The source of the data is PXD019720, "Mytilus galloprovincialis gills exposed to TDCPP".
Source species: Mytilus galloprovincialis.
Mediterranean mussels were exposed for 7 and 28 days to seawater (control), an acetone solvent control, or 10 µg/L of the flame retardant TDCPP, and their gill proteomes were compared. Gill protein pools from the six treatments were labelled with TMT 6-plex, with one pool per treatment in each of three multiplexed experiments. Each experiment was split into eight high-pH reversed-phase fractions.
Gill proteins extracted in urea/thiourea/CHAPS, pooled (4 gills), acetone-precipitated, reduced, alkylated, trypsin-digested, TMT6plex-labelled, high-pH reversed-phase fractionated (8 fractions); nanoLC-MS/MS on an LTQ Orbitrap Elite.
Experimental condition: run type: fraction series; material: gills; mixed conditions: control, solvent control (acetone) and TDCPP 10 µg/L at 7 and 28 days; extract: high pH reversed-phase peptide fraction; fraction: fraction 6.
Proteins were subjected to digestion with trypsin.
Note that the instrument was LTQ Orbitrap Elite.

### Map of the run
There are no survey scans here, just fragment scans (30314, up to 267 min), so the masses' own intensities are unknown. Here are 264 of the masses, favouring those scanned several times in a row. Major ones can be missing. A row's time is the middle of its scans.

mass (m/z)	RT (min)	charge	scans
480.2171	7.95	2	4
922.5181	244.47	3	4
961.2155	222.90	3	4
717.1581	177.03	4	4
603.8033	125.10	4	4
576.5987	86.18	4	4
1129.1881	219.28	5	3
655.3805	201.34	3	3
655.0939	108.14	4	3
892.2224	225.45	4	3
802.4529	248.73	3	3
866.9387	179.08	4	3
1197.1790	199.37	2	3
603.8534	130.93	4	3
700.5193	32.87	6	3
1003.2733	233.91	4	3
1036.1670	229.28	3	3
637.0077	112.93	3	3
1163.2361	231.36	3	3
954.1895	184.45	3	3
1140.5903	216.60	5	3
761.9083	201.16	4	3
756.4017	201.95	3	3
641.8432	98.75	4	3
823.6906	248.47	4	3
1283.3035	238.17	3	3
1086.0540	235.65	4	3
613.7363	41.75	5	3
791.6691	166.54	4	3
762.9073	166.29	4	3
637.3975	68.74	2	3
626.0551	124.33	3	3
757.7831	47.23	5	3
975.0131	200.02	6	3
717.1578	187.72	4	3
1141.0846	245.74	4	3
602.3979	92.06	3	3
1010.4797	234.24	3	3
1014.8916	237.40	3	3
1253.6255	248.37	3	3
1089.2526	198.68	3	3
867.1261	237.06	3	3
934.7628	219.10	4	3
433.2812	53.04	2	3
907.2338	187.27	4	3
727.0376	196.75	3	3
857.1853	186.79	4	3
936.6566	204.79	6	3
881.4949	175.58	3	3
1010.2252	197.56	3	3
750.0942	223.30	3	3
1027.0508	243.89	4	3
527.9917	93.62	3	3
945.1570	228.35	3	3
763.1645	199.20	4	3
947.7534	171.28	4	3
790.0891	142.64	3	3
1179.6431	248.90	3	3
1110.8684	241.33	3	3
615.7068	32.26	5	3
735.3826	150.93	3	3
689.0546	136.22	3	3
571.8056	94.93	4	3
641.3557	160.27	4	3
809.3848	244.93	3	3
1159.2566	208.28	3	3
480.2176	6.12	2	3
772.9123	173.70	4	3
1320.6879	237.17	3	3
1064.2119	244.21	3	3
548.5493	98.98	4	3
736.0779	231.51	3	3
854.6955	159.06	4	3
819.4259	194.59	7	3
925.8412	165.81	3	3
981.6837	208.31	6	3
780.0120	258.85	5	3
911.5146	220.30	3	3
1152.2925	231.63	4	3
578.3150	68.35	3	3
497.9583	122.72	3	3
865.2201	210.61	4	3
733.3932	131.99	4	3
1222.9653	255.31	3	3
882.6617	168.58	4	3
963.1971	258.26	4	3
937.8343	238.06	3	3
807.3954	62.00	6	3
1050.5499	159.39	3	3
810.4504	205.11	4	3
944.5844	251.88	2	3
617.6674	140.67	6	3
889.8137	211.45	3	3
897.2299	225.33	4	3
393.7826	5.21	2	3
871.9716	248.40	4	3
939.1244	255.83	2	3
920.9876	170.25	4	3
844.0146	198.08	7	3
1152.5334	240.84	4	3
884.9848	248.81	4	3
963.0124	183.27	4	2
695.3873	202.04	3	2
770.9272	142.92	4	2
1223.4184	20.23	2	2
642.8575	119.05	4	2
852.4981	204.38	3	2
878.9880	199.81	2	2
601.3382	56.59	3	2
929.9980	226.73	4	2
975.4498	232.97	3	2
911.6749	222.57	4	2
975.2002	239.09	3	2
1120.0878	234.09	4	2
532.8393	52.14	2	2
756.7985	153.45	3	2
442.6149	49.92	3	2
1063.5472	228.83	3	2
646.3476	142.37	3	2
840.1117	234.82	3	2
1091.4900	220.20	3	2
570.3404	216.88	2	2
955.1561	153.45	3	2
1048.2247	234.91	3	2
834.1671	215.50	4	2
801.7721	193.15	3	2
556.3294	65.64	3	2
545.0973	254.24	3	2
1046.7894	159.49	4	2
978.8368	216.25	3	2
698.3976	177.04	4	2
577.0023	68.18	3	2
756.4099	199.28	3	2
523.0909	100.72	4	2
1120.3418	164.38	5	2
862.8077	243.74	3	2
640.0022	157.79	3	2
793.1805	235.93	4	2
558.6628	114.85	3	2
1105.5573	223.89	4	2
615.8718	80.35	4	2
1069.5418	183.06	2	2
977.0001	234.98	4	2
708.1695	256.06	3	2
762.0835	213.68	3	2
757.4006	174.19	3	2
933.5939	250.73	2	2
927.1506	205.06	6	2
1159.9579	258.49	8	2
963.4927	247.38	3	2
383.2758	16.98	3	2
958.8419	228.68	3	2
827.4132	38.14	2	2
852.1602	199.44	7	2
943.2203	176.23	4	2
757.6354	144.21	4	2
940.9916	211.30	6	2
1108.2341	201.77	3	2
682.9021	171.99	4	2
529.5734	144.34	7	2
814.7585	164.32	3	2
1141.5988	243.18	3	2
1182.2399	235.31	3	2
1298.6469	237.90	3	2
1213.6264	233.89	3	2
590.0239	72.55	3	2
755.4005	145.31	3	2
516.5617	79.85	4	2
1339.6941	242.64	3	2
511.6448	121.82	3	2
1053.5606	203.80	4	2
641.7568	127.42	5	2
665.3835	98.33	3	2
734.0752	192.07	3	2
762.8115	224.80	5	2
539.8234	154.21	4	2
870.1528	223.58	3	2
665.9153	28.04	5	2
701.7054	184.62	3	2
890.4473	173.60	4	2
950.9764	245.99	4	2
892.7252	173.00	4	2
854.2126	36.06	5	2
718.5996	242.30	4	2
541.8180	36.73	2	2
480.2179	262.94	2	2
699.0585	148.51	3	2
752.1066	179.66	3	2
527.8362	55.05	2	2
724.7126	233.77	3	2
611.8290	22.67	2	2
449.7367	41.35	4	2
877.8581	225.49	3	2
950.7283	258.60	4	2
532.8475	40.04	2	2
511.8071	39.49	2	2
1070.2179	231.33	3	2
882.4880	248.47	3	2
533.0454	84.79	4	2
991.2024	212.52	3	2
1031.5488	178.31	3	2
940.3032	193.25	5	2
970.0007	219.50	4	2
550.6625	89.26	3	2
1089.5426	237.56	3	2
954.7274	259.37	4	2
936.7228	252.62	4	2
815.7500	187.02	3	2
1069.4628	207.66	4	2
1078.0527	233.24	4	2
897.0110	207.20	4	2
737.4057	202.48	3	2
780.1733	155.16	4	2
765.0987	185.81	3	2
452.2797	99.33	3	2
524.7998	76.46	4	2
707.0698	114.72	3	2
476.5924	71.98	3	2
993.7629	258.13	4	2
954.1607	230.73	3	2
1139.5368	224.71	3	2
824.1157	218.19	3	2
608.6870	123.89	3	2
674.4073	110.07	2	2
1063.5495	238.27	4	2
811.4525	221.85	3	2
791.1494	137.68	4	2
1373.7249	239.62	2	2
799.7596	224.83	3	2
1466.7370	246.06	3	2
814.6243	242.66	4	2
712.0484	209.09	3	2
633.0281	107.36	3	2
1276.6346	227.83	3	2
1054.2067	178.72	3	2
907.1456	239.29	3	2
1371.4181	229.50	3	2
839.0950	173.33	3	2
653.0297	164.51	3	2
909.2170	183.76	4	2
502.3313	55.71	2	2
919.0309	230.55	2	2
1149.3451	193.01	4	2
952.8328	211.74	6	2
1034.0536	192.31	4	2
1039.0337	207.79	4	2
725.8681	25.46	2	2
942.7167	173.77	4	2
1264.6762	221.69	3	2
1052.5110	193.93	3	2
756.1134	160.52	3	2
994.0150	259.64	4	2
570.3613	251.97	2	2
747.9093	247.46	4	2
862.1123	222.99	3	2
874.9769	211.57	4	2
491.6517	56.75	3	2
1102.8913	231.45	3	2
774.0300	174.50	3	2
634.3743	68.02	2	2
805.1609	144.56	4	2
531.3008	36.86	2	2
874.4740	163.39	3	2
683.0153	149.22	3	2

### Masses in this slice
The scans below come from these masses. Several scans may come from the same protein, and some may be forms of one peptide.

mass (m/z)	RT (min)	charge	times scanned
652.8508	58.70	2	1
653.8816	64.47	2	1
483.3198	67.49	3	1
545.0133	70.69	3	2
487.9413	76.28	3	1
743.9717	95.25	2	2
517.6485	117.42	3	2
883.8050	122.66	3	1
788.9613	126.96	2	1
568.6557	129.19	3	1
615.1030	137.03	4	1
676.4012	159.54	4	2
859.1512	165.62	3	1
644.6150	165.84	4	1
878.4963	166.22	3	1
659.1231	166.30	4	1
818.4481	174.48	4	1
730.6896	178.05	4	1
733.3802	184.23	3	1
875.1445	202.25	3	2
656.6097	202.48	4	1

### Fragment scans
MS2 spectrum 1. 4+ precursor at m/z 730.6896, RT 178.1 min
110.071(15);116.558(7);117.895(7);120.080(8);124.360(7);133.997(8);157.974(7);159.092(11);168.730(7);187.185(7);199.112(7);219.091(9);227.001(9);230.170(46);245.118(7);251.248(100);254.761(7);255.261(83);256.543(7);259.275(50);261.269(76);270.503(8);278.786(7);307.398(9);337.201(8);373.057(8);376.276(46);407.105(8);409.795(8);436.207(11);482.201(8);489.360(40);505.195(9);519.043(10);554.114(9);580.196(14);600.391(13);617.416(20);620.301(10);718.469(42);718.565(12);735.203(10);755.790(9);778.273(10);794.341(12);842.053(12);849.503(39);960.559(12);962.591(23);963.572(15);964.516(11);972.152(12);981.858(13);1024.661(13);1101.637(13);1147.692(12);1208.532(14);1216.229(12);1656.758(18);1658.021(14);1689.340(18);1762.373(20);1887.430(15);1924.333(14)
Marked peaks: {"y1": 376.276, "y2": 489.360, "y3": 617.416, "y4": 718.469, "y5": 849.503, "y6": 962.591, "b13^2": 1101.637, "y3-NH3": 600.391, "tag ion": 230.170}
Best candidate: (tmt)-K(tmt)ADEINK(tmt)LEQTIMTQLK(tmt) (0.90)

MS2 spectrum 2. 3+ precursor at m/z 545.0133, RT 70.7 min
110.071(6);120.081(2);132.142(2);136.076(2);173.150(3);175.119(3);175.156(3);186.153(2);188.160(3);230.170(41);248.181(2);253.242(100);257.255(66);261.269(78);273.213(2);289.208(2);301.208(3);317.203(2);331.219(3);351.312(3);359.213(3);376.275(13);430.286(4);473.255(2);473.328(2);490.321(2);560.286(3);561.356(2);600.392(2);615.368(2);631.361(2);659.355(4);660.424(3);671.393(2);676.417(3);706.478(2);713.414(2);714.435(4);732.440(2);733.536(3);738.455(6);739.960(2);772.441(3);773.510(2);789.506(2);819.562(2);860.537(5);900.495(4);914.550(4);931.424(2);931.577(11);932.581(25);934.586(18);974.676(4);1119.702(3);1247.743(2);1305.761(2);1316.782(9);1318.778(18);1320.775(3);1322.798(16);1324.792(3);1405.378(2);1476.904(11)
Marked peaks: {"y1": 376.275, "y2": 733.536, "y4": 974.676, "b1": 359.213, "b2": 473.255, "b3": 560.286, "b4": 659.355, "b5": 772.441, "b6": 900.495, "a1": 331.219, "a4": 631.361, "tag ion": 230.170}
Best candidate: (tmt)-ENSVLQK(tmt)K(tmt) (0.90)

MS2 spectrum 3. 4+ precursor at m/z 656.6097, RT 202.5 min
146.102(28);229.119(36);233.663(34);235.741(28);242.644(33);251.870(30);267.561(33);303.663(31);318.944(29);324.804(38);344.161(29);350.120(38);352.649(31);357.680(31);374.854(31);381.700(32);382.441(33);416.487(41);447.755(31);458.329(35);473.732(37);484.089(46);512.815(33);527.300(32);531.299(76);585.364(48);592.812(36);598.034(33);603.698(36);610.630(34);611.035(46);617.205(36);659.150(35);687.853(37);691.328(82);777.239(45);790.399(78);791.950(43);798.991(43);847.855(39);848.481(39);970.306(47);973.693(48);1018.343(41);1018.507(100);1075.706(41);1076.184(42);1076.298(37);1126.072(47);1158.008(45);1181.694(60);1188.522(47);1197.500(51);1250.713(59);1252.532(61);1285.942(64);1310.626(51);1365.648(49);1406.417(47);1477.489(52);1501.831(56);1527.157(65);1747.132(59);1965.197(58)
Marked peaks: {"b3": 531.299, "b4": 691.328, "b5": 790.399, "b7": 1018.507}
Best candidate: (tmt)-ATEC(cam)VLDLLTEFNK(tmt)VQER (0.60); else something else (0.40)

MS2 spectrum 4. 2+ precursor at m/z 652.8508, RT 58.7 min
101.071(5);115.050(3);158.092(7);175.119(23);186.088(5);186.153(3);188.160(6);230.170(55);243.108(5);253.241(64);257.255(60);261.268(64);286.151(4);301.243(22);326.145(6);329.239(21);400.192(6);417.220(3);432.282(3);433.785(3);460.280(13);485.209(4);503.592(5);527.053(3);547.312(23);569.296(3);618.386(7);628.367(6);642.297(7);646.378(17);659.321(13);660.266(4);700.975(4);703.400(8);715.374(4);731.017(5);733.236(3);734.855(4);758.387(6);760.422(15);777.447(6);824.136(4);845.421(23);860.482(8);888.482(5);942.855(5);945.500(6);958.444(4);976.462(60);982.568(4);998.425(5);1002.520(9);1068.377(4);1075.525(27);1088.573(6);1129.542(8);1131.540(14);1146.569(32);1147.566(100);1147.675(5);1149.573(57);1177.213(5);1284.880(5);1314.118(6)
Marked peaks: {"y1": 175.119, "y4": 417.220, "y7": 659.321, "y8": 758.387, "y9": 845.421, "y10": 976.462, "b1": 329.239, "b2": 460.280, "b3": 547.312, "b4": 646.378, "b5": 703.400, "b6": 760.422, "b7": 888.482, "b8": 945.500, "b9": 1002.520, "y1-NH3": 158.092, "y2-NH3": 286.151, "y4-NH3": 400.192, "y7-NH3": 642.297, "y10-H2O": 958.444, "b4-H2O": 628.367, "a1": 301.243, "a2": 432.282, "a4": 618.386, "a7": 860.482, "int GGQ": 243.108, "imm(Q)": 101.071, "tag ion": 230.170}
Best candidate: (tmt)-VMSVGGQGGQR (0.99)

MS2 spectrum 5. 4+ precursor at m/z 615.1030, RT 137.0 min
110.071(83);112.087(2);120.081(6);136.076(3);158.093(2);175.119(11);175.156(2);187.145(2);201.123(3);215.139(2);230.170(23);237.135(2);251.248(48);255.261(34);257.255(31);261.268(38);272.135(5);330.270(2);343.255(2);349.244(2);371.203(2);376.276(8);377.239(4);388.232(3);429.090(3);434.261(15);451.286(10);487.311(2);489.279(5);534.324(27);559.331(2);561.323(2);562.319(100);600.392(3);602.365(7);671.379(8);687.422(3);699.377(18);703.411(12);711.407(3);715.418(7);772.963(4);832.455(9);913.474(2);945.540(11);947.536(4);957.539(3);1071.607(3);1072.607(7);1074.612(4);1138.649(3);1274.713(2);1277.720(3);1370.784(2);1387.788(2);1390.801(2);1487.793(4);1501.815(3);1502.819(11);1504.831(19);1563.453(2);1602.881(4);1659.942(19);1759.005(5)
Marked peaks: {"y1": 175.119, "y3": 388.232, "y4": 489.279, "y5": 602.365, "y6": 703.411, "y7": 832.455, "y8": 945.540, "y11^2": 772.963, "y12": 1659.942, "y13": 1759.005, "b1": 377.239, "b2": 434.261, "b3": 562.319, "b4": 699.377, "b6": 913.474, "y1-NH3": 158.093, "y2-NH3": 272.135, "y3-NH3": 371.203, "a1": 349.244, "a3": 534.324, "a4": 671.379, "int TI-CO": 187.145, "int TV": 201.123, "int TI": 215.139, "int HV": 237.135, "int EK(tmt)": 487.311, "int IEK(tmt)": 600.392, "int DIEK(tmt)": 715.418, "imm(H)": 110.071, "imm(R-NH3)": 112.087, "imm(F)": 120.081, "tag ion": 230.170}
Best candidate: (tmt)-FGQHVDIEK(tmt)LETITVNR (0.99)

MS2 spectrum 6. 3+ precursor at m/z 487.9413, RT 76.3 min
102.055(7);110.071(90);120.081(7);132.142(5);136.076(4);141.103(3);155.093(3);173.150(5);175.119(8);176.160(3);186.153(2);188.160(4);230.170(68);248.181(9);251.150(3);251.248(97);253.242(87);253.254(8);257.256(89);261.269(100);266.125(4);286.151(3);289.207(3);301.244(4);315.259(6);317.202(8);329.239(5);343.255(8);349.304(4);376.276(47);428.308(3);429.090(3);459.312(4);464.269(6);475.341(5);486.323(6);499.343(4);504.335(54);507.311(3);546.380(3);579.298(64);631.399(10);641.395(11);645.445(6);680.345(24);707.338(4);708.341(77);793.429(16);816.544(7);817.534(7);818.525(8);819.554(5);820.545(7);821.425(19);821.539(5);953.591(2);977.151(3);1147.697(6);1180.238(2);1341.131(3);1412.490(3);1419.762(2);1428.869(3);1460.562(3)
Marked peaks: {"y1": 376.276, "y2": 504.335, "y3": 641.395, "b1": 317.202, "b2": 464.269, "b3": 579.298, "b4": 708.341, "b5": 821.425, "y2-H2O": 486.323, "a1": 289.207, "a4": 680.345, "a5": 793.429, "imm(E)": 102.055, "imm(H)": 110.071, "imm(F)": 120.081, "tag ion": 230.170}
Best candidate: (tmt)-SFDELHQK(tmt) (0.99)

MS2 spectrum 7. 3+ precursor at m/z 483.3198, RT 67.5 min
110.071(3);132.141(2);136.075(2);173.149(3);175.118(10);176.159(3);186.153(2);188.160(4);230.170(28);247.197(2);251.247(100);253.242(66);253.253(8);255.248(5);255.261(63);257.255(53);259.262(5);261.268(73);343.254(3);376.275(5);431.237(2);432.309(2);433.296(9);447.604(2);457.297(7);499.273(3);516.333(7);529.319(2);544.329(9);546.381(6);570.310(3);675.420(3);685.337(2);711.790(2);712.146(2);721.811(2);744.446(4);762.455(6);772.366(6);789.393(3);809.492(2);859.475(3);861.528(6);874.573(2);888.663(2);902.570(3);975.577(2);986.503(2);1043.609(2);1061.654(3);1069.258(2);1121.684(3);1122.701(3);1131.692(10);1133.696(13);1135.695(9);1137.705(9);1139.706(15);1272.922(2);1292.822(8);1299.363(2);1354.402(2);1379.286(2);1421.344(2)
Marked peaks: {"y1": 376.275, "y2": 433.296, "y3": 546.381, "y4": 675.420, "y5": 762.455, "y6": 861.528, "b4": 902.570, "y5-H2O": 744.446, "a4": 874.573, "tag ion": 230.170}
Best candidate: (tmt)-K(tmt)VSEIGK(tmt) (0.90)

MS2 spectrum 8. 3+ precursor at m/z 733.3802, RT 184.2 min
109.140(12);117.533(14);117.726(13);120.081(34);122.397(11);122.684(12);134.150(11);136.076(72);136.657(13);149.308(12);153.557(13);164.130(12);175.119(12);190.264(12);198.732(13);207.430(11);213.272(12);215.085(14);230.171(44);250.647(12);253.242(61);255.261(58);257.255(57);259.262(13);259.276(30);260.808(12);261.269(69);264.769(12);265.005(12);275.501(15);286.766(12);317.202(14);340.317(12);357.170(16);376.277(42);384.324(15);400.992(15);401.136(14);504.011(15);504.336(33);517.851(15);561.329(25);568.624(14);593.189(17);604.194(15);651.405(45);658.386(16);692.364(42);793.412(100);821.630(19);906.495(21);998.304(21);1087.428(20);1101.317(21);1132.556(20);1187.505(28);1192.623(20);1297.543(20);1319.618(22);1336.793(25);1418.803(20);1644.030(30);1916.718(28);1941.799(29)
Marked peaks: {"y1": 376.277, "y2": 504.336, "y3": 651.405, "b1": 317.202, "b3": 561.329, "b4": 692.364, "b5": 793.412, "b6": 906.495, "imm(F)": 120.081, "imm(Y)": 136.076, "tag ion": 230.171}
Best candidate: (tmt)-SPFMTLYGEEYFQK(tmt) (0.99)

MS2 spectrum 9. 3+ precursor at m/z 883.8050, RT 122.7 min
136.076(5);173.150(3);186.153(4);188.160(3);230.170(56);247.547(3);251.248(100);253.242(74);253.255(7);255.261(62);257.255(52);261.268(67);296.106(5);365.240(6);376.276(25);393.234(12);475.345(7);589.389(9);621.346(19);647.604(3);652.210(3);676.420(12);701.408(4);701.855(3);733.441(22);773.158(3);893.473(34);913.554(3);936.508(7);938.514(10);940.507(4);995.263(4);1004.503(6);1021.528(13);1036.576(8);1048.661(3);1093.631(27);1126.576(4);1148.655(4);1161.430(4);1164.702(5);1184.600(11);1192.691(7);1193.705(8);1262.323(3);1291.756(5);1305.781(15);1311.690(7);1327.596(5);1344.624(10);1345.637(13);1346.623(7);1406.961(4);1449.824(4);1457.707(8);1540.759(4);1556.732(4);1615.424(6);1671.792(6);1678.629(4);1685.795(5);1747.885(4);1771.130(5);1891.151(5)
Marked peaks: {"y1": 376.276, "y2": 475.345, "y3": 589.389, "y4": 676.420, "y5": 733.441, "y6": 893.473, "y7": 1021.528, "y8": 1184.600, "y9": 1344.624, "y10": 1457.707, "y12": 1671.792, "b1": 393.234, "b3": 621.346, "b5": 1093.631, "b6": 1192.691, "b7": 1305.781, "y7-NH3": 1004.503, "y9-NH3": 1327.596, "a1": 365.240, "a6": 1164.702, "int IDK(tmt)D": 701.408, "imm(Y)": 136.076, "tag ion": 230.170, "b6 M+1": 1193.705, "y9 M+1": 1345.637}
Best candidate: (tmt)-YIDK(tmt)DVIC(cam)YQC(cam)GSNVK(tmt) (0.99)

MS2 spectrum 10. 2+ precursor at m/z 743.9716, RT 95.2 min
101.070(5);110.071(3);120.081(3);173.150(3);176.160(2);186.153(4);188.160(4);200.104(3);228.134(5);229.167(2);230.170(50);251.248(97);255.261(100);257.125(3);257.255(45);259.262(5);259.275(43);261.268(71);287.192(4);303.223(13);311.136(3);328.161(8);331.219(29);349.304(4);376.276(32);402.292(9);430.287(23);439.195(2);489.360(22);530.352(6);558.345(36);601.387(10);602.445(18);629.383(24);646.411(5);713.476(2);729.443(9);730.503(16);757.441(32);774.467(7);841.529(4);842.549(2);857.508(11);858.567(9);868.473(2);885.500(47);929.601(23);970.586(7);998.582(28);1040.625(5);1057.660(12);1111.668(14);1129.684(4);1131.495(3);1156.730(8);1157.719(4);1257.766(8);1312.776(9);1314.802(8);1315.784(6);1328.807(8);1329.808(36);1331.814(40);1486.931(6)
Marked peaks: {"y1": 376.276, "y2": 489.360, "y3": 602.445, "y4": 730.503, "y5": 858.567, "y6": 929.601, "y7": 1057.660, "y8": 1156.730, "b1": 331.219, "b2": 430.287, "b3": 558.345, "b4": 629.383, "b5": 757.441, "b6": 885.500, "b7": 998.582, "b8": 1111.668, "y4-NH3": 713.476, "y5-NH3": 841.529, "y7-NH3": 1040.625, "b6-NH3": 868.473, "a1": 303.223, "a2": 402.292, "a3": 530.352, "a4": 601.387, "a5": 729.443, "a6": 857.508, "a7": 970.586, "precursor": 1486.931, "int QAQ": 328.161, "imm(Q)": 101.070, "tag ion": 230.170}
Best candidate: (tmt)-TVQAQQIIK(tmt) (0.99)

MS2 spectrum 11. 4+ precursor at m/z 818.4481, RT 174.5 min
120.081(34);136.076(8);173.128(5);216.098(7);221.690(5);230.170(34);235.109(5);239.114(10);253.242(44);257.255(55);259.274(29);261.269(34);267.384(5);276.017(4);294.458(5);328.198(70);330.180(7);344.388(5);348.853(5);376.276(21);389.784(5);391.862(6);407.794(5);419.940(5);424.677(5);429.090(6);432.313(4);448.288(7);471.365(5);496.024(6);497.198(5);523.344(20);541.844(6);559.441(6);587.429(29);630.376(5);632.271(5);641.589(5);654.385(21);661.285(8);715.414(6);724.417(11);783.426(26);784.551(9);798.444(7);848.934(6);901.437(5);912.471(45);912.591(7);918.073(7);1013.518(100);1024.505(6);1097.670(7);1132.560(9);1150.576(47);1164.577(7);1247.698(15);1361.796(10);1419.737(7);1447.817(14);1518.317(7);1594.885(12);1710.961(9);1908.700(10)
Marked peaks: {"y1": 376.276, "y2": 523.344, "y3": 654.385, "y4": 783.426, "y5": 912.471, "y6": 1013.518, "y7": 1150.576, "b1": 587.429, "b4": 912.591, "b7": 1247.698, "b9": 1447.817, "b9^2": 724.417, "b10": 1594.885, "y7-H2O": 1132.560, "b4-NH3^2": 448.288, "b9-H2O^2": 715.414, "int TN": 216.098, "int SF": 235.109, "int HT": 239.114, "int HTEE": 497.198, "int PVEGYD": 661.285, "imm(F)": 120.081, "imm(Y)": 136.076, "tag ion": 230.170}
Best candidate: (tmt)-K(tmt)PVEGYDISFLVTNVHTEEMFK(tmt) (0.99)

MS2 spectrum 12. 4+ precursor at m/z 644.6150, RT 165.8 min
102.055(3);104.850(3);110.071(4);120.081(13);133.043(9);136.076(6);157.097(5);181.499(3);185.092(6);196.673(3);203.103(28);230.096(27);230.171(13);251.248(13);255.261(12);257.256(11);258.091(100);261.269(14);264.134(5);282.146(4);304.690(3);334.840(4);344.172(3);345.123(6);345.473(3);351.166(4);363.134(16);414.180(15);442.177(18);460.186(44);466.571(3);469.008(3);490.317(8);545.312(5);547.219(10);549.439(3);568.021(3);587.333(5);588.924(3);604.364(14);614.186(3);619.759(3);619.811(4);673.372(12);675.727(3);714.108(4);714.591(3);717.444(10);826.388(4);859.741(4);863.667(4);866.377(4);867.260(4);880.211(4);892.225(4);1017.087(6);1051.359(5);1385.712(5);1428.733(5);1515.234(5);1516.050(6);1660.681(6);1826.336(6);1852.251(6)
Marked peaks: {"y2": 490.317, "y3": 604.364, "y4": 717.444, "b4": 673.372, "y3-NH3": 587.333, "imm(E)": 102.055, "imm(F)": 120.081, "imm(Y)": 136.076, "tag ion": 230.171}
Best candidate: (tmt)-LSQDFFK(tmt)EEYILNNK(tmt) (0.90)

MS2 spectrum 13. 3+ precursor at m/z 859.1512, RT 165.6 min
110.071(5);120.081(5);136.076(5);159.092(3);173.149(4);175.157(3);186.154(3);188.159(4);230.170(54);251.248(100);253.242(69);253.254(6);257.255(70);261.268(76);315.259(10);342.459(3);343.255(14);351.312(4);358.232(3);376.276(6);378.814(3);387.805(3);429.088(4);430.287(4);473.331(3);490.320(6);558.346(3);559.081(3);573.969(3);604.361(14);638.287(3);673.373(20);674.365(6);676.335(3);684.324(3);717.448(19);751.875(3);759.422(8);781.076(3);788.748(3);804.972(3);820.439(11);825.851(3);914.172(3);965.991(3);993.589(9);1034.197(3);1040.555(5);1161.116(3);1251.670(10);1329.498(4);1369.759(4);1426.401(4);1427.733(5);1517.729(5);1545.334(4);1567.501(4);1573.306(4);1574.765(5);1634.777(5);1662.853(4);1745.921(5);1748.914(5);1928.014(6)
The same neutral mass as scan 12, in a different charge state and at about the same time. Recurring here: scan 12's b4, y2, y3 and y4.
Marked peaks: {"y1": 376.276, "y2": 490.320, "y3": 604.361, "y4": 717.448, "y6": 993.589, "y8": 1251.670, "y9^2": 804.972, "b1": 343.255, "b2": 430.287, "b3": 558.346, "b4": 673.373, "b5": 820.439, "b10": 1745.921, "a1": 315.259, "imm(F)": 120.081, "imm(Y)": 136.076, "tag ion": 230.170}
Best candidate: (tmt)-LSQDFFK(tmt)EEYILNNK(tmt) (0.99)

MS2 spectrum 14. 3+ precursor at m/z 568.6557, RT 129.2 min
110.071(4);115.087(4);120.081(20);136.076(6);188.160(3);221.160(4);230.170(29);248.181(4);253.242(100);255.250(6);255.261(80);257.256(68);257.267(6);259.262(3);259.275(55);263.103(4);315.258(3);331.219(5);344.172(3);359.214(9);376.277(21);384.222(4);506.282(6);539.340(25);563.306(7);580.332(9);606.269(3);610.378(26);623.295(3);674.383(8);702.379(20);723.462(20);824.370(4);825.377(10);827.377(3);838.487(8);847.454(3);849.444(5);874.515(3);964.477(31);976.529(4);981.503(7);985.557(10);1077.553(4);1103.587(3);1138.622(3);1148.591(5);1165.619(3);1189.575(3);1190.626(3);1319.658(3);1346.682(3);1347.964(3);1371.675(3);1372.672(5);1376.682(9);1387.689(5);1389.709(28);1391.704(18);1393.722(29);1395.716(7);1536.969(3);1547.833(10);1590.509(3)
Marked peaks: {"y1": 376.277, "y2": 539.340, "y3": 610.378, "y4": 723.462, "y5": 838.487, "y6": 985.557, "b1": 359.214, "b2": 506.282, "b3": 563.306, "b6": 981.503, "b8": 1165.619, "b4-NH3": 702.379, "b5-NH3": 849.444, "b6-NH3": 964.477, "b7-NH3": 1077.553, "b8-NH3": 1148.591, "a1": 331.219, "imm(F)": 120.081, "imm(Y)": 136.076, "tag ion": 230.170}
Best candidate: (tmt)-EFGRFDLAYK(tmt) (0.99)

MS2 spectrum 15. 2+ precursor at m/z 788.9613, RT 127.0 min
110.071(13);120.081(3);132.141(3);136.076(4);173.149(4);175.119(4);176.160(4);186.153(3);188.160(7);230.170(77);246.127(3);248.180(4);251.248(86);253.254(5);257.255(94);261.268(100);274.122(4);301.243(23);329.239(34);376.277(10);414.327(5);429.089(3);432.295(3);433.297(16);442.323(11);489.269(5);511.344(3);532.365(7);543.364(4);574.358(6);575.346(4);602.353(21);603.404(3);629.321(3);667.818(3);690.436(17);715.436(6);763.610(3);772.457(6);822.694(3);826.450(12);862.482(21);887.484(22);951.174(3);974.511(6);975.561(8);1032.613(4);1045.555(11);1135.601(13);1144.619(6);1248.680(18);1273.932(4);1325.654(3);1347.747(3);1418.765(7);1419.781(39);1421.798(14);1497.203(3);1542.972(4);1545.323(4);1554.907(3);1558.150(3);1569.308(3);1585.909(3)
Marked peaks: {"y1": 376.277, "y2": 433.297, "y3": 532.365, "y4": 603.404, "y5": 690.436, "y7": 862.482, "y8": 975.561, "y9": 1135.601, "y10": 1248.680, "b1": 329.239, "b2": 442.323, "b3": 602.353, "b4": 715.436, "b5": 772.457, "b6": 887.484, "b7": 974.511, "b8": 1045.555, "b9": 1144.619, "a1": 301.243, "a2": 414.327, "a3": 574.358, "tag ion": 230.170}
Best candidate: (tmt)-VIC(cam)LGDSAVGK(tmt) (0.99)

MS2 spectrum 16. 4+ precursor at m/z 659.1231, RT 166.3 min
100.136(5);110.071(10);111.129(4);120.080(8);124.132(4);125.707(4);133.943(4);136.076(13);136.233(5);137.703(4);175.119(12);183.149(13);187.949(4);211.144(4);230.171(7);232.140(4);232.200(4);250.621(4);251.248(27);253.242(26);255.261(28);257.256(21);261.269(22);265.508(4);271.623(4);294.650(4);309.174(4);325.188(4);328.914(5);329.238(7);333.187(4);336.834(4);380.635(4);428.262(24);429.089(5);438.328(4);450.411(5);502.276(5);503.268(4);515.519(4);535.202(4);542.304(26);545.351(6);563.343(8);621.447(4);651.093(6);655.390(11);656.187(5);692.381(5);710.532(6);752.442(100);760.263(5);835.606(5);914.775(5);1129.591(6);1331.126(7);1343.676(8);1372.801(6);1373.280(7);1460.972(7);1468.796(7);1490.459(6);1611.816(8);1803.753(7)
Marked peaks: {"y1": 175.119, "y2": 232.140, "y4": 428.262, "y5": 542.304, "y6": 655.390, "y7": 752.442, "b1": 329.238, "b3": 563.343, "b4": 692.381, "int PLN": 325.188, "imm(F)": 120.080, "imm(Y)": 136.076, "tag ion": 230.171}
Best candidate: (tmt)-VSFEGK(tmt)YEVVDGLPLNPVGR (0.90)

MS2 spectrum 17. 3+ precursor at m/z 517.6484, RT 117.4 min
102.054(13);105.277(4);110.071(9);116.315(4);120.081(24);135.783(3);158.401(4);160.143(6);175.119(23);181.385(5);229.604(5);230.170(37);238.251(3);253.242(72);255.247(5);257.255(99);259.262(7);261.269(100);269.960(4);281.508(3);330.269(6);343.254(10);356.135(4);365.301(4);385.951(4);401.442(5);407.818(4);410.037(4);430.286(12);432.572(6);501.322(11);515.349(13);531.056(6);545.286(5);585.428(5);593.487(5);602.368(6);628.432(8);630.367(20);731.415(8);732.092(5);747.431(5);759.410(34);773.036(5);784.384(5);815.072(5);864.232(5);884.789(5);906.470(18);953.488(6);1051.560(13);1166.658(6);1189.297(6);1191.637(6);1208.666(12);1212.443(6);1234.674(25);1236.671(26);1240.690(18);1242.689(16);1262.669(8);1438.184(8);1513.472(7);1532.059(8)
Marked peaks: {"y1": 175.119, "b1": 343.254, "b2": 430.286, "b3": 501.322, "b4": 630.367, "b5": 759.410, "b6": 906.470, "y2-NH3": 515.349, "y3-NH3": 628.432, "a4": 602.368, "a5": 731.415, "imm(E)": 102.054, "imm(F)": 120.081, "tag ion": 230.170}
Best candidate: (tmt)-LSAEEFLK(tmt)R (0.99)

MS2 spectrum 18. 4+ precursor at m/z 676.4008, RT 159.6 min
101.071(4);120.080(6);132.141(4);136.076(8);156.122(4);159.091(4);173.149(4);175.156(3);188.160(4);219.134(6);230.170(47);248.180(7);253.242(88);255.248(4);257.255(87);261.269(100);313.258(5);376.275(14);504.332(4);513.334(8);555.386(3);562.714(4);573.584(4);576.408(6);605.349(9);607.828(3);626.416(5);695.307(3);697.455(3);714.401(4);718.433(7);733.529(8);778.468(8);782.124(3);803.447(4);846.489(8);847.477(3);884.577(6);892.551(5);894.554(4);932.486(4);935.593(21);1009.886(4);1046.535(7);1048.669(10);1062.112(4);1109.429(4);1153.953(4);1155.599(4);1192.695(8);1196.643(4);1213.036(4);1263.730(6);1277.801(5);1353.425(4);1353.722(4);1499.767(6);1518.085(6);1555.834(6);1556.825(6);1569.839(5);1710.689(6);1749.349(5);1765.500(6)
Marked peaks: {"y1": 376.275, "y2": 733.529, "y4": 935.593, "y5": 1048.669, "b6": 1192.695, "b7": 1263.730, "b9": 1555.834, "imm(F)": 120.080, "imm(Y)": 136.076, "tag ion": 230.170, "b9 M+1": 1556.825}
Best candidate: (tmt)-FK(tmt)EISEAYEVLSDK(tmt)K(tmt) (0.90)

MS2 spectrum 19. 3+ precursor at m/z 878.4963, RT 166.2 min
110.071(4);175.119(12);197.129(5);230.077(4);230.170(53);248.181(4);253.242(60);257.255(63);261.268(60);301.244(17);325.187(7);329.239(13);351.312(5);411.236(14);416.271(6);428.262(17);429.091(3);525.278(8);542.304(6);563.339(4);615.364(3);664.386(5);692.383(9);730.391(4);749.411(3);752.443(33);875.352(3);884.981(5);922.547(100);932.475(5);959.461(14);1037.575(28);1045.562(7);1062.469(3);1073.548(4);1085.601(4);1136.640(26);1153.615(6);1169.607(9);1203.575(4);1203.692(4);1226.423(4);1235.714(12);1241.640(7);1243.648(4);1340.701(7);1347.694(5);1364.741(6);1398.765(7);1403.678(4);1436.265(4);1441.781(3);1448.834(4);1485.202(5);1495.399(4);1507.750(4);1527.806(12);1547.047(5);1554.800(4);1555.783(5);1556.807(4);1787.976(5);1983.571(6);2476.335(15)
The same neutral mass as scan 16, in a different charge state and at about the same time. The peaks in common include scan 16's b1, b3, b4, y1, y4, y5 and y7.
Marked peaks: {"y1": 175.119, "y4": 428.262, "y5": 542.304, "y7": 752.443, "y9": 922.547, "y10": 1037.575, "y11": 1136.640, "y12": 1235.714, "y13": 1364.741, "y14": 1527.806, "b1": 329.239, "b2": 416.271, "b3": 563.339, "b4": 692.383, "b5": 749.411, "b8": 1398.765, "b12^2": 884.981, "y4-NH3": 411.236, "y5-NH3": 525.278, "a1": 301.244, "a4": 664.386, "int PV": 197.129, "int PLN": 325.187, "tag ion": 230.170}
Best candidate: (tmt)-VSFEGK(tmt)YEVVDGLPLNPVGR (0.99)

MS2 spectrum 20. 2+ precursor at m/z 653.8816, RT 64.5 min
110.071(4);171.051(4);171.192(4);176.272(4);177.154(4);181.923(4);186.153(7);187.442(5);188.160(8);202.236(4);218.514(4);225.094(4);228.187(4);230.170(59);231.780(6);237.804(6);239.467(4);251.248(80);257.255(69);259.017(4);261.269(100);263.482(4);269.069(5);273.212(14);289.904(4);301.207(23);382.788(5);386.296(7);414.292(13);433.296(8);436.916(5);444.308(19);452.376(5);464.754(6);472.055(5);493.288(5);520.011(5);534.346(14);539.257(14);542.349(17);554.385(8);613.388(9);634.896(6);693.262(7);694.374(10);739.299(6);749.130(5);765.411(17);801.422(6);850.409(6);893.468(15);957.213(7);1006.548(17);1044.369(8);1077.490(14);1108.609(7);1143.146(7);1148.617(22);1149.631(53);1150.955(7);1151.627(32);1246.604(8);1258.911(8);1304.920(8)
Marked peaks: {"y2": 433.296, "y3": 534.346, "y4": 694.374, "y5": 765.411, "y6": 893.468, "y7": 1006.548, "b1": 301.207, "b2": 414.292, "b3": 542.349, "b4": 613.388, "a1": 273.212, "a2": 386.296, "tag ion": 230.170}
Best candidate: (tmt)-AIQAC(cam)TGK(tmt) (0.99)

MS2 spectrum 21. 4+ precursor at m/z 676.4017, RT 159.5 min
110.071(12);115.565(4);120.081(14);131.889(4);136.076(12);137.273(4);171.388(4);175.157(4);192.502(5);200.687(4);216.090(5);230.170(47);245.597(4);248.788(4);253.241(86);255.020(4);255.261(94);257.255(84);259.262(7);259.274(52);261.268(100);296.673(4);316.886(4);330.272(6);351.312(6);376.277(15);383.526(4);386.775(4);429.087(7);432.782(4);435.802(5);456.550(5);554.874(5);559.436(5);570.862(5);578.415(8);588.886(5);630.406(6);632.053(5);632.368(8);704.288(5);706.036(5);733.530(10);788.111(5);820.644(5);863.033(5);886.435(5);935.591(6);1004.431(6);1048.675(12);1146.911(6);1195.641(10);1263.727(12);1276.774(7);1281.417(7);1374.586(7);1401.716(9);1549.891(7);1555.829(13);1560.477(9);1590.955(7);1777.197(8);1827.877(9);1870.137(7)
Same precursor as scan 18 and at about the same time. Shared peaks include scan 18's b7, b9, y1, y2, y4 and y5.
Marked peaks: {"y1": 376.277, "y2": 733.530, "y4": 935.591, "y5": 1048.675, "y7": 1276.774, "b7": 1263.727, "b7^2": 632.368, "b9": 1555.829, "imm(F)": 120.081, "imm(Y)": 136.076, "tag ion": 230.170}
Best candidate: (tmt)-FK(tmt)EISEAYEVLSDK(tmt)K(tmt) (0.80); else something else (0.20)

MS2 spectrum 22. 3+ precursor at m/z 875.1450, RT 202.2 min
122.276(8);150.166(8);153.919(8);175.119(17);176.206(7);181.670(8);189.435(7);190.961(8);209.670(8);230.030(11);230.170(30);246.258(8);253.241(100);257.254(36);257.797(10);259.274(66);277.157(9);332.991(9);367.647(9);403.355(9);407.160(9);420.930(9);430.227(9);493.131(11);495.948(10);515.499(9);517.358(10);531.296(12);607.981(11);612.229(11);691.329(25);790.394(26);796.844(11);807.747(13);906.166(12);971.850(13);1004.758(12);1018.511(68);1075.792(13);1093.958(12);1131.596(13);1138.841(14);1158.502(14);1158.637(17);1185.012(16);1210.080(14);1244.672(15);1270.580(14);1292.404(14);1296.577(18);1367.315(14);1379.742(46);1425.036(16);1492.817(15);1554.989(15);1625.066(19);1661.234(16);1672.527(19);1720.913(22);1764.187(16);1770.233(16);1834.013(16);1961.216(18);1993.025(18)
Marked peaks: {"y1": 175.119, "y9": 1379.742, "y10": 1492.817, "y12": 1720.913, "y13": 1834.013, "b3": 531.296, "b4": 691.329, "b5": 790.394, "b7": 1018.511, "b8": 1131.596, "b9": 1244.672, "tag ion": 230.170}
Best candidate: (tmt)-ATEC(cam)VLDLLTEFNK(tmt)VQER (0.90)

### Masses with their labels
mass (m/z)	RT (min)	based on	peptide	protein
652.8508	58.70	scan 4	(tmt)-VMSVGGQGGQR	Uncharacterized protein (A0A8B6ECQ5)
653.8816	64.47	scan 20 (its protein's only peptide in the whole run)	(tmt)-AIQAC(cam)TGK(tmt)	Xylulokinase (A0A8B6FPX2) (rests on one peptide)
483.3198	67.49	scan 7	(tmt)-K(tmt)VSEIGK(tmt)	Cilia- and flagella-associated protein 43 (A0A8B6DYY6)
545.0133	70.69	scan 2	(tmt)-ENSVLQK(tmt)K(tmt)	Fucolectin tachylectin-4 pentraxin-1 domain-containing protein (A0A8B6E4M4)
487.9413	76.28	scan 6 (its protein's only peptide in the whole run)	(tmt)-SFDELHQK(tmt)	Carboxypeptidase Q (A0A8B6G952) (rests on one peptide)
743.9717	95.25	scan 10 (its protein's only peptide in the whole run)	(tmt)-TVQAQQIIK(tmt)	Uncharacterized protein (A0A8B6F851) (rests on one peptide)
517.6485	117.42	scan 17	(tmt)-LSAEEFLK(tmt)R	Actin-related protein 2/3 complex subunit 4 (A0A8B6DGJ7)
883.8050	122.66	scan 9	(tmt)-YIDK(tmt)DVIC(cam)YQC(cam)GSNVK(tmt)	Cilia- and flagella-associated protein 43 (A0A8B6DYY6)
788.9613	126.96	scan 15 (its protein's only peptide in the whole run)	(tmt)-VIC(cam)LGDSAVGK(tmt)	Rab-like protein 2 (A0A8B6GWK4) (rests on one peptide)
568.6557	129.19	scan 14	(tmt)-EFGRFDLAYK(tmt)	Fucolectin tachylectin-4 pentraxin-1 domain-containing protein (A0A8B6E4M4)
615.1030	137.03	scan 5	(tmt)-FGQHVDIEK(tmt)LETITVNR	Cilia- and flagella-associated protein 44 (A0A8B6HGZ8)
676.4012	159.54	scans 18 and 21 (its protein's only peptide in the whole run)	(tmt)-FK(tmt)EISEAYEVLSDK(tmt)K(tmt)	DnaJ homolog subfamily B member 6 (A0A8B6E247) (rests on one peptide)
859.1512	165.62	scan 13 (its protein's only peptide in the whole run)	(tmt)-LSQDFFK(tmt)EEYILNNK(tmt)	3-hydroxyisobutyryl-CoA hydrolase, mitochondrial (A0A8B6DLS0) (rests on one peptide)
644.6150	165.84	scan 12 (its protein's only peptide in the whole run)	(tmt)-LSQDFFK(tmt)EEYILNNK(tmt)	3-hydroxyisobutyryl-CoA hydrolase, mitochondrial (A0A8B6DLS0) (rests on one peptide)
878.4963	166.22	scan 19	(tmt)-VSFEGK(tmt)YEVVDGLPLNPVGR	ADP-ribose pyrophosphatase (A0A8B6BNP6)
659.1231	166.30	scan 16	(tmt)-VSFEGK(tmt)YEVVDGLPLNPVGR	ADP-ribose pyrophosphatase (A0A8B6BNP6)
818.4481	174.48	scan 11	(tmt)-K(tmt)PVEGYDISFLVTNVHTEEMFK(tmt)	Actin-related protein 2/3 complex subunit 4 (A0A8B6DGJ7)
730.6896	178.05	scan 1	(tmt)-K(tmt)ADEINK(tmt)LEQTIMTQLK(tmt)	Cilia- and flagella-associated protein 43 (A0A8B6DYY6)
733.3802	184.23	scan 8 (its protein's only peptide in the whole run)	(tmt)-SPFMTLYGEEYFQK(tmt)	Valacyclovir hydrolase (A0A8B6FH65) (rests on one peptide)
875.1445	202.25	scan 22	(tmt)-ATEC(cam)VLDLLTEFNK(tmt)VQER	Fucolectin tachylectin-4 pentraxin-1 domain-containing protein (A0A8B6E4M4)
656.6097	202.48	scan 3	(tmt)-ATEC(cam)VLDLLTEFNK(tmt)VQER (uncertain)	Fucolectin tachylectin-4 pentraxin-1 domain-containing protein (A0A8B6E4M4), if the peptide is right

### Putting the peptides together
- Scans 1, 7 and 9: 3 peptides of Cilia- and flagella-associated protein 43 (MGAL_10B058930, A0A8B6DYY6). These scans cover residues 22-37, 1089-1095 and 1609-1625 of its 1732 residues.
- Scans 2, 14 and 22: 3 peptides of Fucolectin tachylectin-4 pentraxin-1 domain-containing protein (MGAL_10B059956, A0A8B6E4M4). These scans cover residues 26-43, 57-64 and 77-86 of its 171 residues. Scan 3 may belong here too.
- Scans 11 and 17: 2 peptides of Actin-related protein 2/3 complex subunit 4 (MGAL_10B047496, A0A8B6DGJ7). These scans cover residues 112-133 and 164-172 of its 173 residues.